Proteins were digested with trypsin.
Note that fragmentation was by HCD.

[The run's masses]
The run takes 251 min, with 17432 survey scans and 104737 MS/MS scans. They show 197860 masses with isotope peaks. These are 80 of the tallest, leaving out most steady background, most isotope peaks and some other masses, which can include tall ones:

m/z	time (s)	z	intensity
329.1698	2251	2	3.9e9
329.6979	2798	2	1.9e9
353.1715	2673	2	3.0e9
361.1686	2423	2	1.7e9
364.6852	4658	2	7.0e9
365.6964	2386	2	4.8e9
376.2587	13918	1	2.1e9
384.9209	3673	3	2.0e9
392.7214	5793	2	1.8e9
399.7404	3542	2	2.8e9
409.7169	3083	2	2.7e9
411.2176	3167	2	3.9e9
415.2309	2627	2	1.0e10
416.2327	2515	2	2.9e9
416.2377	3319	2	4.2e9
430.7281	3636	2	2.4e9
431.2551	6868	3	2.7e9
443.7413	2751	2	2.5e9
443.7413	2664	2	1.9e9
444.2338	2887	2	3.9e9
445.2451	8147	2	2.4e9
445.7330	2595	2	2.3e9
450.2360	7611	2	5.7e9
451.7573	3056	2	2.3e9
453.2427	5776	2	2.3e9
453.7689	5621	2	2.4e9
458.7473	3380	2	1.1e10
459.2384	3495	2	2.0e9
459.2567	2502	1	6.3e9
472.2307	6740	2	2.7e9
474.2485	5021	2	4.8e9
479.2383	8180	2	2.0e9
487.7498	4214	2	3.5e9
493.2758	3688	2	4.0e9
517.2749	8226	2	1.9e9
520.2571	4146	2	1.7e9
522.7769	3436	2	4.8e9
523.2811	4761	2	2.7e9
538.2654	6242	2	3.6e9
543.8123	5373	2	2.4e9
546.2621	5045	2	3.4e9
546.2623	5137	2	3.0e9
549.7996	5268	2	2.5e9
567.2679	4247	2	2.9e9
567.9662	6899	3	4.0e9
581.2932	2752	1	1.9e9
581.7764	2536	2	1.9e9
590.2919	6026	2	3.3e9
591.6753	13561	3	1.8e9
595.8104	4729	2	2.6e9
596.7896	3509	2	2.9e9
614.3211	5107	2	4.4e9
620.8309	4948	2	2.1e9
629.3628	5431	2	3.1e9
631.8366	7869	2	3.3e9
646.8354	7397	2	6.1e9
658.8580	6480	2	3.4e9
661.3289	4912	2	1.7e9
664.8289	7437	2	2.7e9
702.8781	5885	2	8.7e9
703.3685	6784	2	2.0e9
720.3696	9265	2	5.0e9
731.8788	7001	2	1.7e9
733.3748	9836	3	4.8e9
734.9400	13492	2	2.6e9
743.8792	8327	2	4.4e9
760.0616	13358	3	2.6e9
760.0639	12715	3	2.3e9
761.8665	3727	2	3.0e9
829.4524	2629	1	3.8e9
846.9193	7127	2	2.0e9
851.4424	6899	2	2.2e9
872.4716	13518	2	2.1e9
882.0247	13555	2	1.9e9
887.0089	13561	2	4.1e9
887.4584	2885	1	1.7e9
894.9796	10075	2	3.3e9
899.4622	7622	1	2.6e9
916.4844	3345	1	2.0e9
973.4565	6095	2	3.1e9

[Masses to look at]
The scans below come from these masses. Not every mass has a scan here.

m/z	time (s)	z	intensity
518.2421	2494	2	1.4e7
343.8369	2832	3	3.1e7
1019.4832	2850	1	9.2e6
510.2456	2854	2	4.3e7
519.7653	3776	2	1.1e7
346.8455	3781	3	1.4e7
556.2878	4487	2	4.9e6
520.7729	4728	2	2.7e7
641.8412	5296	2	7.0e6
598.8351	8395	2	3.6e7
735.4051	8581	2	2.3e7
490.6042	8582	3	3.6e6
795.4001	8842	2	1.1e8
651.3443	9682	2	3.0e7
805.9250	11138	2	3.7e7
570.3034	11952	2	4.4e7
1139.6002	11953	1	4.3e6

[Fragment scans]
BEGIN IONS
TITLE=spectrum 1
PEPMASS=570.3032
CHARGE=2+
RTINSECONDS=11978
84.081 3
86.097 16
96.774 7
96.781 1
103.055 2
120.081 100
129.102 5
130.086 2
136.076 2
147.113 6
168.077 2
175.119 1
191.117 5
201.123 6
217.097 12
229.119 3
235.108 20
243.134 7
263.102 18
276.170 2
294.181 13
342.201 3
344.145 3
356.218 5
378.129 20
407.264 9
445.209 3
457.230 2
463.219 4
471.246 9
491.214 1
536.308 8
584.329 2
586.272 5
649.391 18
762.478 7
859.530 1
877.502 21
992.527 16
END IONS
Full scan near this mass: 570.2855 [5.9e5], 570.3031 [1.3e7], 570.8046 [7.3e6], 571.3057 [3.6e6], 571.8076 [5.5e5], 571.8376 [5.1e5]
Ion assignments:
y1	147.113
y2	294.181
y3	407.264
y4	536.308
y5	649.391
y6	762.478
y7	877.502
y8	992.527
b2	263.102
b3	378.129
b4	491.214
y1-H2O	129.102
y1-NH3	130.086
y2-H2O	276.170
a2	235.108
a4	463.219
int. DI-CO	201.123
int. DI	229.119
int. IE	243.134
int. DII	342.201
int. DDI	344.145
int. IIE	356.218
int. DDII	457.230
int. DIIE	471.246
imm. K-NH3	84.081
imm. L/I	86.097
imm. F	120.081
Hits:
1) FDDIIEIFK | 99%

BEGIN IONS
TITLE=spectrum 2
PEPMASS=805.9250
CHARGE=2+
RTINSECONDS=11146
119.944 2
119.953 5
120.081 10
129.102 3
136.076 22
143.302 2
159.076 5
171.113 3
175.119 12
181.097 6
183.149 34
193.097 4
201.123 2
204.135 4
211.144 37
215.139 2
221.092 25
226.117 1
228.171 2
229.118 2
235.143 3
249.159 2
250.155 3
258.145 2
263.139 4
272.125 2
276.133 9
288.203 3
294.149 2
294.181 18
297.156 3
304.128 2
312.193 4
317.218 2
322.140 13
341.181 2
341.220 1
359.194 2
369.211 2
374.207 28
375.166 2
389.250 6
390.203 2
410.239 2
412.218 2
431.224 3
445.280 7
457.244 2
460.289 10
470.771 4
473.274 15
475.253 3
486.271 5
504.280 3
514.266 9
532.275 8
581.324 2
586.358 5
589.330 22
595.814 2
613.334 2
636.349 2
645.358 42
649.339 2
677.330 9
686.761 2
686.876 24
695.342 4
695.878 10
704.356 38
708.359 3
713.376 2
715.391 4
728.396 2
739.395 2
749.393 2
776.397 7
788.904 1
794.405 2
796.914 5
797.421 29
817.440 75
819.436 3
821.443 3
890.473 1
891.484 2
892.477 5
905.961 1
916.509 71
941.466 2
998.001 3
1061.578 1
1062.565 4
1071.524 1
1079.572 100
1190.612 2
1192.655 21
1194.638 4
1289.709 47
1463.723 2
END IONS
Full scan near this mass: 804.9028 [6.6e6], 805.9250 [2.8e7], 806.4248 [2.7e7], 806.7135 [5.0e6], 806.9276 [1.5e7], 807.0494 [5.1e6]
Ion assignments:
y1	175.119
y2	288.203
y3	389.250
y4	460.289
y5	589.330
y6	704.356
y7	817.440
y8	916.509
y9	1079.572
y10	1192.655
y11	1289.709
y11++	645.358
y12++	695.878
b2	221.092
b3	322.140
b5	532.275
b6	695.342
b7	794.405
y11-H2O++	636.349
y12-H2O++	686.876
y13-H2O++	715.391
b3-H2O	304.128
b5-H2O	514.266
b6-H2O	677.330
b7-H2O	776.397
a2	193.097
a5	504.280
parent-H2O++	796.914
int. GT	159.076
int. PL-CO	183.149
int. LD-CO	201.123
int. PL	211.144
int. TL	215.139
int. LD	229.118
int. YV-CO	235.143
int. YV	263.139
int. TPL-H2O	294.181
int. TPL	312.193
int. GTPL	369.211
int. PLY	374.207
int. PLYV	473.274
int. TPLY	475.253
int. PLYVL	586.358
imm. Y	136.076
Hits:
1) YGTPLYVLDEATLR | 99%

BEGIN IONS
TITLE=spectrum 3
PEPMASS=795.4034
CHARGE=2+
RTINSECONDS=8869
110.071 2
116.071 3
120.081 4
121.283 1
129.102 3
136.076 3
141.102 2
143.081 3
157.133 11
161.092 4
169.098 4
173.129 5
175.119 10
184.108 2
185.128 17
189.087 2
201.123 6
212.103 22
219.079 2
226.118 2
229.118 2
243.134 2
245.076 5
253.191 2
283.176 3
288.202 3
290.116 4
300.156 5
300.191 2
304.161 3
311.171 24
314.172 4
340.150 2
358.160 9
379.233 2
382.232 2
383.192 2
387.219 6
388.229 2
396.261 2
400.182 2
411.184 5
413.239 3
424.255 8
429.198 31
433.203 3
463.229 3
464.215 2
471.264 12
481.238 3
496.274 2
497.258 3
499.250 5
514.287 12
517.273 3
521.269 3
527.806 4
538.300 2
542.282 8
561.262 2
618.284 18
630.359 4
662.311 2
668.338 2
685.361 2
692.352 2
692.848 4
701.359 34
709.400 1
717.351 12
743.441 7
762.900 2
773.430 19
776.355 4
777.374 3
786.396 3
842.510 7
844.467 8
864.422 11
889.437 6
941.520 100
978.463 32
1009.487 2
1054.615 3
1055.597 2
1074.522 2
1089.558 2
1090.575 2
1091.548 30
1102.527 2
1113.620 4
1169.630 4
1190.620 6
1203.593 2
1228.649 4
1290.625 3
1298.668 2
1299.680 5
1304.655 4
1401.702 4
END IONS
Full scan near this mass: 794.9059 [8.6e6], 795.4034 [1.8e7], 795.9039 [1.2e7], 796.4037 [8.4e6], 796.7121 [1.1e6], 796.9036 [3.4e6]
Ion assignments:
y1	175.119
y2	304.161
y4	561.262
y5	618.284
y6	717.351
y7	864.422
y8	978.463
y9	1091.548
y10	1190.620
y11	1304.655
y12	1401.702
y12++	701.359
b2	189.087
b4	400.182
b5	499.250
y9-NH3	1074.522
y12-H2O++	692.352
y12-NH3++	692.848
b5-H2O	481.238
a2	161.092
parent-H2O++	786.396
int. PNV	311.171
int. PNVI	424.255
int. PNVIN	538.300
int. PNVINF	685.361
imm. F	120.081
Hits:
1) STPNVINFVGAE(cam)ER | 55%
2) STPNVINFVGAEE(cam)R | 5%
Too few site-determining ions to place the modification firmly.

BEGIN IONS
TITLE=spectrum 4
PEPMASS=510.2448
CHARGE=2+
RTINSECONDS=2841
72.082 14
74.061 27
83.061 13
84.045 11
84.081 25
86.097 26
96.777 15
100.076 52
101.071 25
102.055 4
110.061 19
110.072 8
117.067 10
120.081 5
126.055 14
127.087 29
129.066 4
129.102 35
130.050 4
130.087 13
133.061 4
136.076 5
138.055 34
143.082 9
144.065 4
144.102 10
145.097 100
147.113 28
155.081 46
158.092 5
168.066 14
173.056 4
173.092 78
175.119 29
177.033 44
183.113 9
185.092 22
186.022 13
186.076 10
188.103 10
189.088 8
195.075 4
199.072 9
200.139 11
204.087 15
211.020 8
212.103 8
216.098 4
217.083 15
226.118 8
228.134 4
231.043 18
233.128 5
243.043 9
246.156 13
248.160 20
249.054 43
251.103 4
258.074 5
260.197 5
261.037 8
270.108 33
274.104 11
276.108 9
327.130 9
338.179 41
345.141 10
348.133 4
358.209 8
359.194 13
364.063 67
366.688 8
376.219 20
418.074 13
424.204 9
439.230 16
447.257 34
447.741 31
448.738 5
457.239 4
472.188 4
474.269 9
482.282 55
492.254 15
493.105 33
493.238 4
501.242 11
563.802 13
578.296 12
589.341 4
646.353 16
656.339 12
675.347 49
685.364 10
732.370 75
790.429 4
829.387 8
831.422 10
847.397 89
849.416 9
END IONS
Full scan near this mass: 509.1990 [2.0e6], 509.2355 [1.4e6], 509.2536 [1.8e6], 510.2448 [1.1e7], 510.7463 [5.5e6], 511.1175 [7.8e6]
Ion assignments:
y1	147.113
y2	248.160
y3	376.219
y4	447.257
y5	578.296
y6	675.347
y6++	338.179
y7	732.370
y7++	366.688
y8	847.397
y8++	424.204
b2	173.092
b4	345.141
y1-H2O	129.102
y1-NH3	130.087
y3-H2O	358.209
y3-NH3	359.194
y8-H2O	829.387
b2-H2O	155.081
b3-H2O	270.108
b4-H2O	327.130
a2	145.097
parent-H2O++	501.242
int. TDG	274.104
imm. T	74.061
imm. Q-NH3	84.045
imm. K-NH3	84.081
imm. Q	101.071
Hits:
1) ATDGPMAQTK | 99%

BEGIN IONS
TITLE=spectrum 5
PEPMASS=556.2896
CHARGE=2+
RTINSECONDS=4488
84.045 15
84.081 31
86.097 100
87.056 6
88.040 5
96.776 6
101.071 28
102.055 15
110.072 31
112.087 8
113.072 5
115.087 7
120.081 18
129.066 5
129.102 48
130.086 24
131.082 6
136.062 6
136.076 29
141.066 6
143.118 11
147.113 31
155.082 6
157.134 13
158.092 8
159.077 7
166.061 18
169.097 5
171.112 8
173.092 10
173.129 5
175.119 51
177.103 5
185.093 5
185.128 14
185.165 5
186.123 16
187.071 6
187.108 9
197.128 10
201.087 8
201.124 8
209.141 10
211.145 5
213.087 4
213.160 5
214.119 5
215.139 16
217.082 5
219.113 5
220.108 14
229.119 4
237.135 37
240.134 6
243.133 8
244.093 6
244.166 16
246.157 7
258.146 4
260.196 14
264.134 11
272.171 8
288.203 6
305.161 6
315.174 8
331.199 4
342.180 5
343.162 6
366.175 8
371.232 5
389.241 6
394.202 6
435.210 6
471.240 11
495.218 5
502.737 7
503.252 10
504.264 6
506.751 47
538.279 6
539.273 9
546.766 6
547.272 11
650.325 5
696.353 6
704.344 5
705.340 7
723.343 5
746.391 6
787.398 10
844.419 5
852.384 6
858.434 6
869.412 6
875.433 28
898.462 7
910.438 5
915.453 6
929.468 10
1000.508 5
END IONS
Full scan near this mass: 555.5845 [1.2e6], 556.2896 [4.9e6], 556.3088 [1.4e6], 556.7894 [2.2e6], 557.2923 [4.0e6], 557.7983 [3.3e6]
Ion assignments:
y1	147.113
y2	260.196
y3	389.241
y4	504.264
y6	746.391
y7	875.433
y8++	506.751
b2	237.135
b3	366.175
b4	495.218
b7	852.384
y1-H2O	129.102
y1-NH3	130.086
y3-H2O	371.232
a2	209.141
parent-H2O++	547.272
int. LDEL	471.240
imm. E-H2O	84.045
imm. K-NH3	84.081
imm. L/I	86.097
imm. D	88.040
imm. E	102.055
imm. H	110.072
Hits:
1) VHEELDELK | 90%

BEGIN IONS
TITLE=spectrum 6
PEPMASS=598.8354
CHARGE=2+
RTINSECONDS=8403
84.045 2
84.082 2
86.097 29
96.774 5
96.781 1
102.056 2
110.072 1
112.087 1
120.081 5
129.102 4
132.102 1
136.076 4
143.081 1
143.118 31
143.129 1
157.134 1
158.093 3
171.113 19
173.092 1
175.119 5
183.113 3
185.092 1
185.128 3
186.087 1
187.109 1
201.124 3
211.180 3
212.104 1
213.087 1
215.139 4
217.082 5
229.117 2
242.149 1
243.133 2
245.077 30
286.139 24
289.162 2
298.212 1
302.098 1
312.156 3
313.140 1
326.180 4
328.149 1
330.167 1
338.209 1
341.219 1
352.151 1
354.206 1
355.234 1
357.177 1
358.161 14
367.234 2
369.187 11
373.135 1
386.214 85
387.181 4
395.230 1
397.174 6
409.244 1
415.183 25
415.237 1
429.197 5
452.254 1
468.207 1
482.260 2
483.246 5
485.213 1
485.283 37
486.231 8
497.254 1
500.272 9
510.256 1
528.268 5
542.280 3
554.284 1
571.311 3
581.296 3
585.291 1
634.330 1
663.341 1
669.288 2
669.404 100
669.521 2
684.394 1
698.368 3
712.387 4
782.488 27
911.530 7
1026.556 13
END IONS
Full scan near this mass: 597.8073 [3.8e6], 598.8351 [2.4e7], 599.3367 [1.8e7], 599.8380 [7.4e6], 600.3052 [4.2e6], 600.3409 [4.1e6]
Ion assignments:
y1	175.119
y3	289.162
y4	386.214
y5	485.283
y7	669.404
y8	782.488
y9	911.530
y10	1026.556
b2	171.113
b3	286.139
b4	415.183
b5	528.268
b7	712.387
y1-NH3	158.093
y4-NH3	369.187
b4-H2O	397.174
b5-H2O	510.256
b6-H2O	581.296
a2	143.118
a4	387.181
a5	500.272
a7	684.394
int. IA-CO	157.134
int. IA	185.128
int. ID-CO	201.124
int. PGG	212.104
int. EI-CO	215.139
int. DE-CO	217.082
int. ID	229.117
int. EI	243.133
int. DE	245.077
int. IAL	298.212
int. IDE	358.161
int. LVPG	367.234
int. DEIA	429.197
imm. E-H2O	84.045
imm. L/I	86.097
imm. E	102.056
imm. R-NH3	112.087
Hits:
1) GIDEIALVPGGR | 99%

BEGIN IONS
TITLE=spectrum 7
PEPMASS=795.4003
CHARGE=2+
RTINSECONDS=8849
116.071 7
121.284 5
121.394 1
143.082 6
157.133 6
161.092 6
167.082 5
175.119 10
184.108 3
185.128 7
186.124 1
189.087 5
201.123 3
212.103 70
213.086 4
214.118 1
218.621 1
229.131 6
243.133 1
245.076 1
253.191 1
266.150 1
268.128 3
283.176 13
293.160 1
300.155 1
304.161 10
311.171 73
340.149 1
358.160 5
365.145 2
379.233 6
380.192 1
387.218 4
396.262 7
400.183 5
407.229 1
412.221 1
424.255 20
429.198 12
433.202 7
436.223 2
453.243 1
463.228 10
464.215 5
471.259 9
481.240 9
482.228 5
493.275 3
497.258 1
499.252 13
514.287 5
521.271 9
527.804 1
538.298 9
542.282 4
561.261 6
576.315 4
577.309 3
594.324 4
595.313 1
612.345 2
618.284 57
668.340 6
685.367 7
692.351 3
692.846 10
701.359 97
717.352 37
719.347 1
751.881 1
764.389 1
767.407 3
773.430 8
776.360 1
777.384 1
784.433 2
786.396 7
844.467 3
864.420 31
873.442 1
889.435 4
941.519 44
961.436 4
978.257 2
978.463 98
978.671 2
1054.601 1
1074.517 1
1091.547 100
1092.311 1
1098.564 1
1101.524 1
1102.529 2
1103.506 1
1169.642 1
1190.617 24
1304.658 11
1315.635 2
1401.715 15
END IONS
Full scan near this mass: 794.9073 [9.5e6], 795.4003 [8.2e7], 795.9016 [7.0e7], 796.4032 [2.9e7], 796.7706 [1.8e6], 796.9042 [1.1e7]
Ion assignments:
y1	175.119
y2	304.161
y4	561.261
y5	618.284
y6	717.352
y7	864.420
y8	978.463
y9	1091.547
y10	1190.617
y11	1304.658
y12	1401.715
y12++	701.359
y13++	751.881
b2	189.087
b4	400.183
b5	499.252
b8	873.442
y8-NH3	961.436
y9-NH3	1074.517
y12-H2O++	692.351
y12-NH3++	692.846
b3-H2O	268.128
b5-H2O	481.240
b5-NH3	482.228
b6-H2O	594.324
b6-NH3	595.313
a2	161.092
a5	471.259
parent-H2O++	786.396
int. PN-CO	184.108
int. NV-CO	186.124
int. PN	212.103
int. NV	214.118
int. PNV	311.171
int. TPNV	412.221
int. PNVI	424.255
int. PNVIN	538.298
int. PNVINF	685.367
Hits:
1) STPNVINFVGAE(cam)ER | 50%

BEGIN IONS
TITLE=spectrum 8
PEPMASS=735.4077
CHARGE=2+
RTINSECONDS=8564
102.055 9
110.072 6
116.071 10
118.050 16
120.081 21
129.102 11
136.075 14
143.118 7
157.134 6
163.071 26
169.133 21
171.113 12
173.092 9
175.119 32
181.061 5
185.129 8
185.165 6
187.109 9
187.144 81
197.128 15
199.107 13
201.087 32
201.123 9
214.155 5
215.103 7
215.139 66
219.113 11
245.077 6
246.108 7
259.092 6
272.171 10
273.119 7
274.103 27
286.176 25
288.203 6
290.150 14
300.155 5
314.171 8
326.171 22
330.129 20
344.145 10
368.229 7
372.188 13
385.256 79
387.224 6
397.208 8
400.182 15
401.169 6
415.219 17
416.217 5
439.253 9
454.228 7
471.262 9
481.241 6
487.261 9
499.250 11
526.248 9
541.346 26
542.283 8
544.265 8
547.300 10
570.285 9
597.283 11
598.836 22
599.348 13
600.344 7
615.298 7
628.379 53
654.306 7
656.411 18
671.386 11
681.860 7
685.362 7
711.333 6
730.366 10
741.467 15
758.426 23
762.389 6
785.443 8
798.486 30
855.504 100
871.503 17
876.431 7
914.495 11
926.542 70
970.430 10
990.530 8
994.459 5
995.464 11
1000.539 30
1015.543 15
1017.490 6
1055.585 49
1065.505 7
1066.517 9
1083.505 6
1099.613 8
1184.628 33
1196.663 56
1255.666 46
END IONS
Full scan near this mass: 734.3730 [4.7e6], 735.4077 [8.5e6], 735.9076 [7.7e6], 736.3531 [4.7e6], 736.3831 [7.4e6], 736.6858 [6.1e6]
Ion assignments:
y1	175.119
y2	288.203
y3	385.256
y5	541.346
y6	628.379
y7	741.467
y8	798.486
y9	855.504
y10	926.542
y11	1055.585
y12	1184.628
y13	1255.666
b2	215.139
b3	286.176
b4	415.219
b5	544.265
b6	615.298
y3-NH3	368.229
b2-H2O	197.128
b4-H2O	397.208
b5-H2O	526.248
b6-H2O	597.283
b7-H2O	654.306
b8-H2O	711.333
a2	187.144
a4	387.224
int. GL-CO	143.118
int. LA-CO	157.134
int. GL	171.113
int. AE-CO	173.092
int. LA	185.129
int. AE	201.087
int. LS	201.123
int. EE	259.092
int. LAE	314.171
int. AEE	330.129
int. AEEA	401.169
imm. E	102.055
b4 iso1	416.217
Hits:
1) TLAEEAGGLSGVPLR | 90%

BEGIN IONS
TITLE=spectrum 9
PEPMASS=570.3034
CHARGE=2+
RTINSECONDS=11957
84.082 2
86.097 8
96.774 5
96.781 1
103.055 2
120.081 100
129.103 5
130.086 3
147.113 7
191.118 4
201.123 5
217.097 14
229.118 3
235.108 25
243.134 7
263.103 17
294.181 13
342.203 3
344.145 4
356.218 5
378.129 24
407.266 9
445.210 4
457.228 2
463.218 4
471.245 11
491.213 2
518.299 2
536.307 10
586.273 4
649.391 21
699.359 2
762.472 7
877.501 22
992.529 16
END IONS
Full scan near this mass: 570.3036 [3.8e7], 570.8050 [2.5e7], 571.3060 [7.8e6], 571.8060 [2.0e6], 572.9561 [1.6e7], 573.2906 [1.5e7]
The same precursor as scan 1 and at about the same time. Recurring here: that scan's y1, y2, y3, y4, y5, y6, y7 and y8.
Ion assignments:
y1	147.113
y2	294.181
y3	407.266
y4	536.307
y5	649.391
y6	762.472
y7	877.501
y8	992.529
b2	263.103
b3	378.129
b4	491.213
y1-H2O	129.103
y1-NH3	130.086
y4-H2O	518.299
a2	235.108
a4	463.218
int. DI-CO	201.123
int. DI	229.118
int. IE	243.134
int. DII	342.203
int. DDI	344.145
int. IIE	356.218
int. DDII	457.228
int. DIIE	471.245
imm. K-NH3	84.082
imm. L/I	86.097
imm. F	120.081
Hits:
1) FDDIIEIFK | 99%

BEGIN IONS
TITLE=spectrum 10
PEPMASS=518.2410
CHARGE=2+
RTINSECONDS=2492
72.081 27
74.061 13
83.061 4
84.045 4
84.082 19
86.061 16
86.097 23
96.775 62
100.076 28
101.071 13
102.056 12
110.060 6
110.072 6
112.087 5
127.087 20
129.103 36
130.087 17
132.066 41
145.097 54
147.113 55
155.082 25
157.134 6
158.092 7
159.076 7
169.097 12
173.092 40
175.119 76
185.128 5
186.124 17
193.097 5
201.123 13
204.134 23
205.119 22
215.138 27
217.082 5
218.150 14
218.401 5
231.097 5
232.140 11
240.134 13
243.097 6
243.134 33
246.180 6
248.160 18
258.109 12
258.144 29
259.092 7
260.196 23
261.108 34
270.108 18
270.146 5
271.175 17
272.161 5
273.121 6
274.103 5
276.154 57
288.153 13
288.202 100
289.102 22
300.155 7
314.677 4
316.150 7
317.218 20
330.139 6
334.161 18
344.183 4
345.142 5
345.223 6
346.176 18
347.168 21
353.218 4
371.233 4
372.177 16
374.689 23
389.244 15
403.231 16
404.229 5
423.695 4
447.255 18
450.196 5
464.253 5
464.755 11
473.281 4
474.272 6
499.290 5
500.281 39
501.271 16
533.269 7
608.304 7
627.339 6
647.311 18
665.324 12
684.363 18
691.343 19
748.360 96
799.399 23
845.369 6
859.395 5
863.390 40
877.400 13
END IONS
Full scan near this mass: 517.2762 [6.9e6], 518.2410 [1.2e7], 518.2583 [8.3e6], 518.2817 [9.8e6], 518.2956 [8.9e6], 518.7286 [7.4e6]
Compared with scan 4, the neutral mass is about 15.99 Da heavier. Recurring here: that scan's b2, b4, y1, y2 and y4. Moved by the same mass, divided by the ion's charge: that scan's y6 to 691.343, y6++ to 346.176, y7 to 748.360, y7++ to 374.689, y8 to 863.390.
Ion assignments:
y1	147.113
y2	248.160
y4	447.255
y6	691.343
y6++	346.176
y7	748.360
y7++	374.689
y8	863.390
b2	173.092
b4	345.142
y1-H2O	129.103
y1-NH3	130.087
y6-CH4SO	627.339
y7-CH4SO	684.363
y8-CH4SO	799.399
b2-H2O	155.082
b3-H2O	270.108
a2	145.097
int. TDG	274.103
imm. T	74.061
imm. Q-NH3	84.045
imm. K-NH3	84.082
imm. Q	101.071
Hits:
1) ATDGPM(ox)AQTK | 99%

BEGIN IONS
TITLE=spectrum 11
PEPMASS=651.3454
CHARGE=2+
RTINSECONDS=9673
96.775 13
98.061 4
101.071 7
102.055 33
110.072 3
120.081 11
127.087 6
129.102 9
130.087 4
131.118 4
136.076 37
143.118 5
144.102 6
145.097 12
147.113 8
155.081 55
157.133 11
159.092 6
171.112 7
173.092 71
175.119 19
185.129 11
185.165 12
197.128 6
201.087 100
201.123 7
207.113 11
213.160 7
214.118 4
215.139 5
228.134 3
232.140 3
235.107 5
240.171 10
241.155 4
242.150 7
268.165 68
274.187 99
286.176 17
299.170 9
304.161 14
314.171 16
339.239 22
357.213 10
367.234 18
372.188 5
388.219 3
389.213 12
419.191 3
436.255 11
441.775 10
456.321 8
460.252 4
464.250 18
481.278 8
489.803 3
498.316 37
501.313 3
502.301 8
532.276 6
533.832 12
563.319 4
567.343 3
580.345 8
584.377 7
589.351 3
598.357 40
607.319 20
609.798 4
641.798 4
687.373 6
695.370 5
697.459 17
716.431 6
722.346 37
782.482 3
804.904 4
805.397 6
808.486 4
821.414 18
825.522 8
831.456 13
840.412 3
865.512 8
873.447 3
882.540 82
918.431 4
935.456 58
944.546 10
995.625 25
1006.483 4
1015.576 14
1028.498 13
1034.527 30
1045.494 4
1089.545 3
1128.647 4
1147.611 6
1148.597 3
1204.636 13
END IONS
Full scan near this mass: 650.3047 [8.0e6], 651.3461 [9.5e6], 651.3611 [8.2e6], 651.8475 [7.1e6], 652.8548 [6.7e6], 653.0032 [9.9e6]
Ion assignments:
y1	175.119
y2	274.187
y3	389.213
y4	460.252
y5	607.319
y6	722.346
y7	821.414
y8	935.456
y9	1034.527
y10	1147.611
y11	1204.636
b2	155.081
b3	268.165
b4	367.234
b5	481.278
b6	580.345
b7	695.370
b10	1028.498
y3-NH3	372.188
y8-NH3	918.431
b5-NH3	464.250
b6-NH3	563.319
a2	127.087
a3	240.171
a4	339.239
imm. F	120.081
y10 iso1	1148.597
Hits:
1) PGLVNVDFADVR | 99%

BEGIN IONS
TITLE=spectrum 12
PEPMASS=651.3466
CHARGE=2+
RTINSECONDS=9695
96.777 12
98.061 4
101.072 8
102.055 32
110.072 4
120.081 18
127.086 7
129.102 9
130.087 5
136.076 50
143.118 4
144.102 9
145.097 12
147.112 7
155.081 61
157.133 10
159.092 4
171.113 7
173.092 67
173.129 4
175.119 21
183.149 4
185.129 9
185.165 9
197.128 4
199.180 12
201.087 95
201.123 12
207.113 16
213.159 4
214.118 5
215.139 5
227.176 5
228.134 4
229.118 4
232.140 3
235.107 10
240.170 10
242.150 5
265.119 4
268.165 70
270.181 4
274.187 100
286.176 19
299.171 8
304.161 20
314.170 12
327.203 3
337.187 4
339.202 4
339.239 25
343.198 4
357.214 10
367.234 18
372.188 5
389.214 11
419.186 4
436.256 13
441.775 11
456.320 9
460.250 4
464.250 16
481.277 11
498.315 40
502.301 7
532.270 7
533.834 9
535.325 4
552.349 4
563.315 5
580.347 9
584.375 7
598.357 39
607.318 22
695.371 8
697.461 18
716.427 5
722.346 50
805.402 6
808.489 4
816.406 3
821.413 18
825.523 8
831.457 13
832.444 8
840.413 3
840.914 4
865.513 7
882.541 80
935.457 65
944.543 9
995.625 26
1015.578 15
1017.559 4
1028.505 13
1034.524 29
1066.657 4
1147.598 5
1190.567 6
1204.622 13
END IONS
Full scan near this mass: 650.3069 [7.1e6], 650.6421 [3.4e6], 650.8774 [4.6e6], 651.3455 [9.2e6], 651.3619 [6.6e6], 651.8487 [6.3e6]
Same precursor as scan 11 and at about the same time. The peaks in common include that scan's y3, y4, y5, y6, y7, y8, y9 and y11.
Ion assignments:
y1	175.119
y2	274.187
y3	389.214
y4	460.250
y5	607.318
y6	722.346
y7	821.413
y8	935.457
y9	1034.524
y11	1204.622
b2	155.081
b3	268.165
b4	367.234
b5	481.277
b6	580.347
b7	695.371
b10	1028.505
y3-NH3	372.188
b5-NH3	464.250
b6-NH3	563.315
a2	127.086
a3	240.170
a4	339.239
a6	552.349
int. GLV	270.181
int. LVN	327.203
imm. F	120.081
Hits:
1) PGLVNVDFADVR | 99%

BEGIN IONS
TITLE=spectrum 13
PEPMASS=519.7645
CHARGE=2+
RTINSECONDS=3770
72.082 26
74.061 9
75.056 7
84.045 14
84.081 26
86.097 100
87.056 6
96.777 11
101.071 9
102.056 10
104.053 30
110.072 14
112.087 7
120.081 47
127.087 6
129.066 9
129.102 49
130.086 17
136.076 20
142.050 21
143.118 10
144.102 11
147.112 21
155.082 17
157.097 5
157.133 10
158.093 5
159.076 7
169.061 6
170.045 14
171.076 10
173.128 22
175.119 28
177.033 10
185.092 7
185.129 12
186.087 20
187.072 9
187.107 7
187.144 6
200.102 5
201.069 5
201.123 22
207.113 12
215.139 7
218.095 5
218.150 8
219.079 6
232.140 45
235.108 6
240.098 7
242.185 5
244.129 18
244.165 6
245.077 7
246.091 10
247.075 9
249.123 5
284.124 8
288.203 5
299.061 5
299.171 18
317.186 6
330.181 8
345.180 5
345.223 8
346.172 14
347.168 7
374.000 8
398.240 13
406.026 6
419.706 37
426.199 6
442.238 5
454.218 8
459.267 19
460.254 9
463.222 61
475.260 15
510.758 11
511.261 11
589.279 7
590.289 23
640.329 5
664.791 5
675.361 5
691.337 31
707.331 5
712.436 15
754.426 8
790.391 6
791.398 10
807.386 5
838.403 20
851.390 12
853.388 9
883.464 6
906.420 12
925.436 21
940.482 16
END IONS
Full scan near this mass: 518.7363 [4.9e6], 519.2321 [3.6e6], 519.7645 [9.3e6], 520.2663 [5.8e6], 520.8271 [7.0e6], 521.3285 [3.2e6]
Ion assignments:
y1	175.119
y2	232.140
y3	347.168
y4	475.260
y5	590.289
y6	691.337
y6++	346.172
y7	838.403
y7++	419.706
y8	925.436
y8++	463.222
b2	201.123
b7	807.386
y1-NH3	158.093
y8-H2O++	454.218
b3-H2O	330.181
a2	173.128
parent-H2O++	510.758
int. SF-CO	207.113
int. SF	235.108
int. DK	244.129
int. FT	249.123
int. TDK	345.180
imm. T	74.061
imm. K-NH3	84.081
imm. L/I	86.097
imm. R-NH3	112.087
imm. F	120.081
parent-H2O++ iso1	511.261
Hits:
1) ISFTDKDGR | 99%

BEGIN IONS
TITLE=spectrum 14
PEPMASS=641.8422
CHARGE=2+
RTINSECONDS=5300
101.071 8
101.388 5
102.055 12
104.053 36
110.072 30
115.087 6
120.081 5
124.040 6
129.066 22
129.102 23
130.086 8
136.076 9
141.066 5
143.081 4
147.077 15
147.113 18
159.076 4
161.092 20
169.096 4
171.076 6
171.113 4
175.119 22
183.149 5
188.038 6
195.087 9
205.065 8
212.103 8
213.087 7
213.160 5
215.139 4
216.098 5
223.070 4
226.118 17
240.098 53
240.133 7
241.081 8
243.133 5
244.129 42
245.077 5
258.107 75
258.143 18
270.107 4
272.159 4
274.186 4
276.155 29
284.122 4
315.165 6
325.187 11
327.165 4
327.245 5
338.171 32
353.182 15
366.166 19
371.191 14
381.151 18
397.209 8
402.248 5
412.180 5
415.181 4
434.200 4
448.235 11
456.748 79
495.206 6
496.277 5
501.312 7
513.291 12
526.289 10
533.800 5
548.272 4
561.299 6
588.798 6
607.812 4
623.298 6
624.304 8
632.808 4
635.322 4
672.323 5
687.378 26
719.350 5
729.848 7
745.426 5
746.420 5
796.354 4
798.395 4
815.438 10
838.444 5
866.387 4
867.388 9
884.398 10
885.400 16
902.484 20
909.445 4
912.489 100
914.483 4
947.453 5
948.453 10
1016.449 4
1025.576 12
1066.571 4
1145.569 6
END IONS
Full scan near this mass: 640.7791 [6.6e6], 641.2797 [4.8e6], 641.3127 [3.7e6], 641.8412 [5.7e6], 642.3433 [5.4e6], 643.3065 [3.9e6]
Ion assignments:
y1	175.119
y2	274.186
y3	402.248
y4	501.312
y6	687.378
y7	815.438
y8	912.489
y8++	456.748
y9	1025.576
y9++	513.291
b2	258.107
b3	371.191
y8-NH3++	448.235
b2-H2O	240.098
b2-NH3	241.081
b3-H2O	353.182
b6-H2O	635.322
a1	102.055
int. PQGE	412.180
imm. Q	101.071
Hits:
1) EQLPQGEVQVR | 99%

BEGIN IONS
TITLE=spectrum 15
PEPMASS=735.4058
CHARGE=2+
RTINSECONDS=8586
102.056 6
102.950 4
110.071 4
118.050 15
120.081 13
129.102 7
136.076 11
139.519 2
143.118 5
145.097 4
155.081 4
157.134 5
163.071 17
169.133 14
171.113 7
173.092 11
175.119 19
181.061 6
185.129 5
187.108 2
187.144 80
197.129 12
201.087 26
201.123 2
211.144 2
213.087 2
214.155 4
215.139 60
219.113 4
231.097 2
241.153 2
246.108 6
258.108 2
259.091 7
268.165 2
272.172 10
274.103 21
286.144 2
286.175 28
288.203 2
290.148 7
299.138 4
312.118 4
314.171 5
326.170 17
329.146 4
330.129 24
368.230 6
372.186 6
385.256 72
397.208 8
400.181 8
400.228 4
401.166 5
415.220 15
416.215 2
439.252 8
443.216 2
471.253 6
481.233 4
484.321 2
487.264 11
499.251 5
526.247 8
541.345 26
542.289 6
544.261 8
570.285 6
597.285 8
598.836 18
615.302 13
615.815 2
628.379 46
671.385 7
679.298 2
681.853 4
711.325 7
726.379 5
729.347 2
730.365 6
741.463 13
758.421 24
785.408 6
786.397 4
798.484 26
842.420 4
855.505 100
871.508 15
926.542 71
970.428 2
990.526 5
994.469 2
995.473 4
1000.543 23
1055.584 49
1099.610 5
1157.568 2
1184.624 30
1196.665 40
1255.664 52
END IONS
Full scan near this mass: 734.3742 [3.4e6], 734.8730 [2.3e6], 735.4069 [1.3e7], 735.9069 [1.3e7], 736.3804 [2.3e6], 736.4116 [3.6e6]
The same precursor as scan 8 and at about the same time. Recurring here: scan 8's y6, y7, y8, y9, y10, y11, y12 and y13.
Ion assignments:
y1	175.119
y2	288.203
y3	385.256
y4	484.321
y5	541.345
y6	628.379
y7	741.463
y8	798.484
y9	855.505
y10	926.542
y11	1055.584
y12	1184.624
y13	1255.664
b2	215.139
b3	286.175
b4	415.220
b5	544.261
b6	615.302
b8	729.347
b9	842.420
y3-NH3	368.230
b2-H2O	197.129
b3-H2O	268.165
b4-H2O	397.208
b5-H2O	526.247
b6-H2O	597.285
b8-H2O	711.325
a2	187.144
int. GL-CO	143.118
int. LA-CO	157.134
int. GL	171.113
int. AE-CO	173.092
int. LA	185.129
int. AE	201.087
int. LS	201.123
int. PL	211.144
int. EE-CO	231.097
int. EAG	258.108
int. EE	259.091
int. AEE-H2O	312.118
int. LAE	314.171
int. AEE	330.129
int. AEEA	401.166
int. LAEE	443.216
imm. E	102.056
b4 iso1	416.215
Hits:
1) TLAEEAGGLSGVPLR | 90%

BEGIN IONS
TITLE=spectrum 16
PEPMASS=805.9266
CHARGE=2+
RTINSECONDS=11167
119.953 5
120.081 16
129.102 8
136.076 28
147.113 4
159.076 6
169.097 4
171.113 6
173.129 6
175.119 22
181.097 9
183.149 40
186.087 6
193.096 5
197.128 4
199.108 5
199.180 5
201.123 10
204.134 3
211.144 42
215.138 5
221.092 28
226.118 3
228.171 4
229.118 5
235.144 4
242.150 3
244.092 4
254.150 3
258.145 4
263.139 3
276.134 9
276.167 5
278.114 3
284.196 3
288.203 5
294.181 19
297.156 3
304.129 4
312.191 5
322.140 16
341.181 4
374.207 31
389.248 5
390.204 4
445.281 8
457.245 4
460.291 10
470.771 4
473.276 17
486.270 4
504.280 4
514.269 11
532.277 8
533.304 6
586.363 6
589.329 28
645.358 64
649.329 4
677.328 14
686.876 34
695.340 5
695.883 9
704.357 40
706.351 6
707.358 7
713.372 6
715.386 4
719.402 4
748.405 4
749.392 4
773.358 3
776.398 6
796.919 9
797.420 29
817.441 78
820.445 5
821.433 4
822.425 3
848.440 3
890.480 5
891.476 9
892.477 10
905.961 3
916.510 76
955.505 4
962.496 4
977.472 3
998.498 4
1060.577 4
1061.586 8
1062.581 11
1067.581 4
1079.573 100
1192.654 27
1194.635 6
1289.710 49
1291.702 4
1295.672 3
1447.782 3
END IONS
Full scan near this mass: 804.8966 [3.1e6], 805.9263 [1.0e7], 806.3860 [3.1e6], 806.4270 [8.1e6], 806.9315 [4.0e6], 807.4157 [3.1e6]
The same precursor as scan 2 and at about the same time. Recurring here: scan 2's y6, y7, y8, y9, y10, y11, y11++ and y12++.
Ion assignments:
y1	175.119
y2	288.203
y3	389.248
y4	460.291
y5	589.329
y6	704.357
y7	817.441
y8	916.510
y9	1079.573
y10	1192.654
y11	1289.710
y11++	645.358
y12++	695.883
y13	1447.782
b2	221.092
b3	322.140
b5	532.277
b6	695.340
y12-H2O++	686.876
y13-H2O++	715.386
b3-H2O	304.129
b5-H2O	514.269
b6-H2O	677.328
b7-H2O	776.398
a2	193.096
a5	504.280
parent-H2O++	796.919
int. GT	159.076
int. TP-CO	171.113
int. TP-H2O	181.097
int. PL-CO	183.149
int. TL-H2O	197.128
int. TP	199.108
int. LD-CO	201.123
int. PL	211.144
int. TL	215.138
int. LD	229.118
int. YV-CO	235.144
int. YV	263.139
int. TPL-H2O	294.181
int. TPL	312.191
int. PLY	374.207
int. PLYV	473.276
int. PLYVL	586.363
imm. Y	136.076
Hits:
1) YGTPLYVLDEATLR | 99%

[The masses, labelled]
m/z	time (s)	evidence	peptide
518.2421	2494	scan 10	ATDGPM(ox)AQTK
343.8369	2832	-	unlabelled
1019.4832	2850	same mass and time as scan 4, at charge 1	ATDGPMAQTK
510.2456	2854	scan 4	ATDGPMAQTK
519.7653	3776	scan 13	ISFTDKDGR
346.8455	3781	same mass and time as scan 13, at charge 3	ISFTDKDGR
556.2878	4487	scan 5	VHEELDELK
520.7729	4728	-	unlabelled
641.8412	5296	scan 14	EQLPQGEVQVR
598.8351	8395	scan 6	GIDEIALVPGGR
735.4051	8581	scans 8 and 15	TLAEEAGGLSGVPLR
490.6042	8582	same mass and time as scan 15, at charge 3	TLAEEAGGLSGVPLR
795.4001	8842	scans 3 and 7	STPNVINFVGAE(cam)ER (uncertain)
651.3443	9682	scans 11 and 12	PGLVNVDFADVR
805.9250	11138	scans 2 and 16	YGTPLYVLDEATLR
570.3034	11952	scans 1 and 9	FDDIIEIFK
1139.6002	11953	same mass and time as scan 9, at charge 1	FDDIIEIFK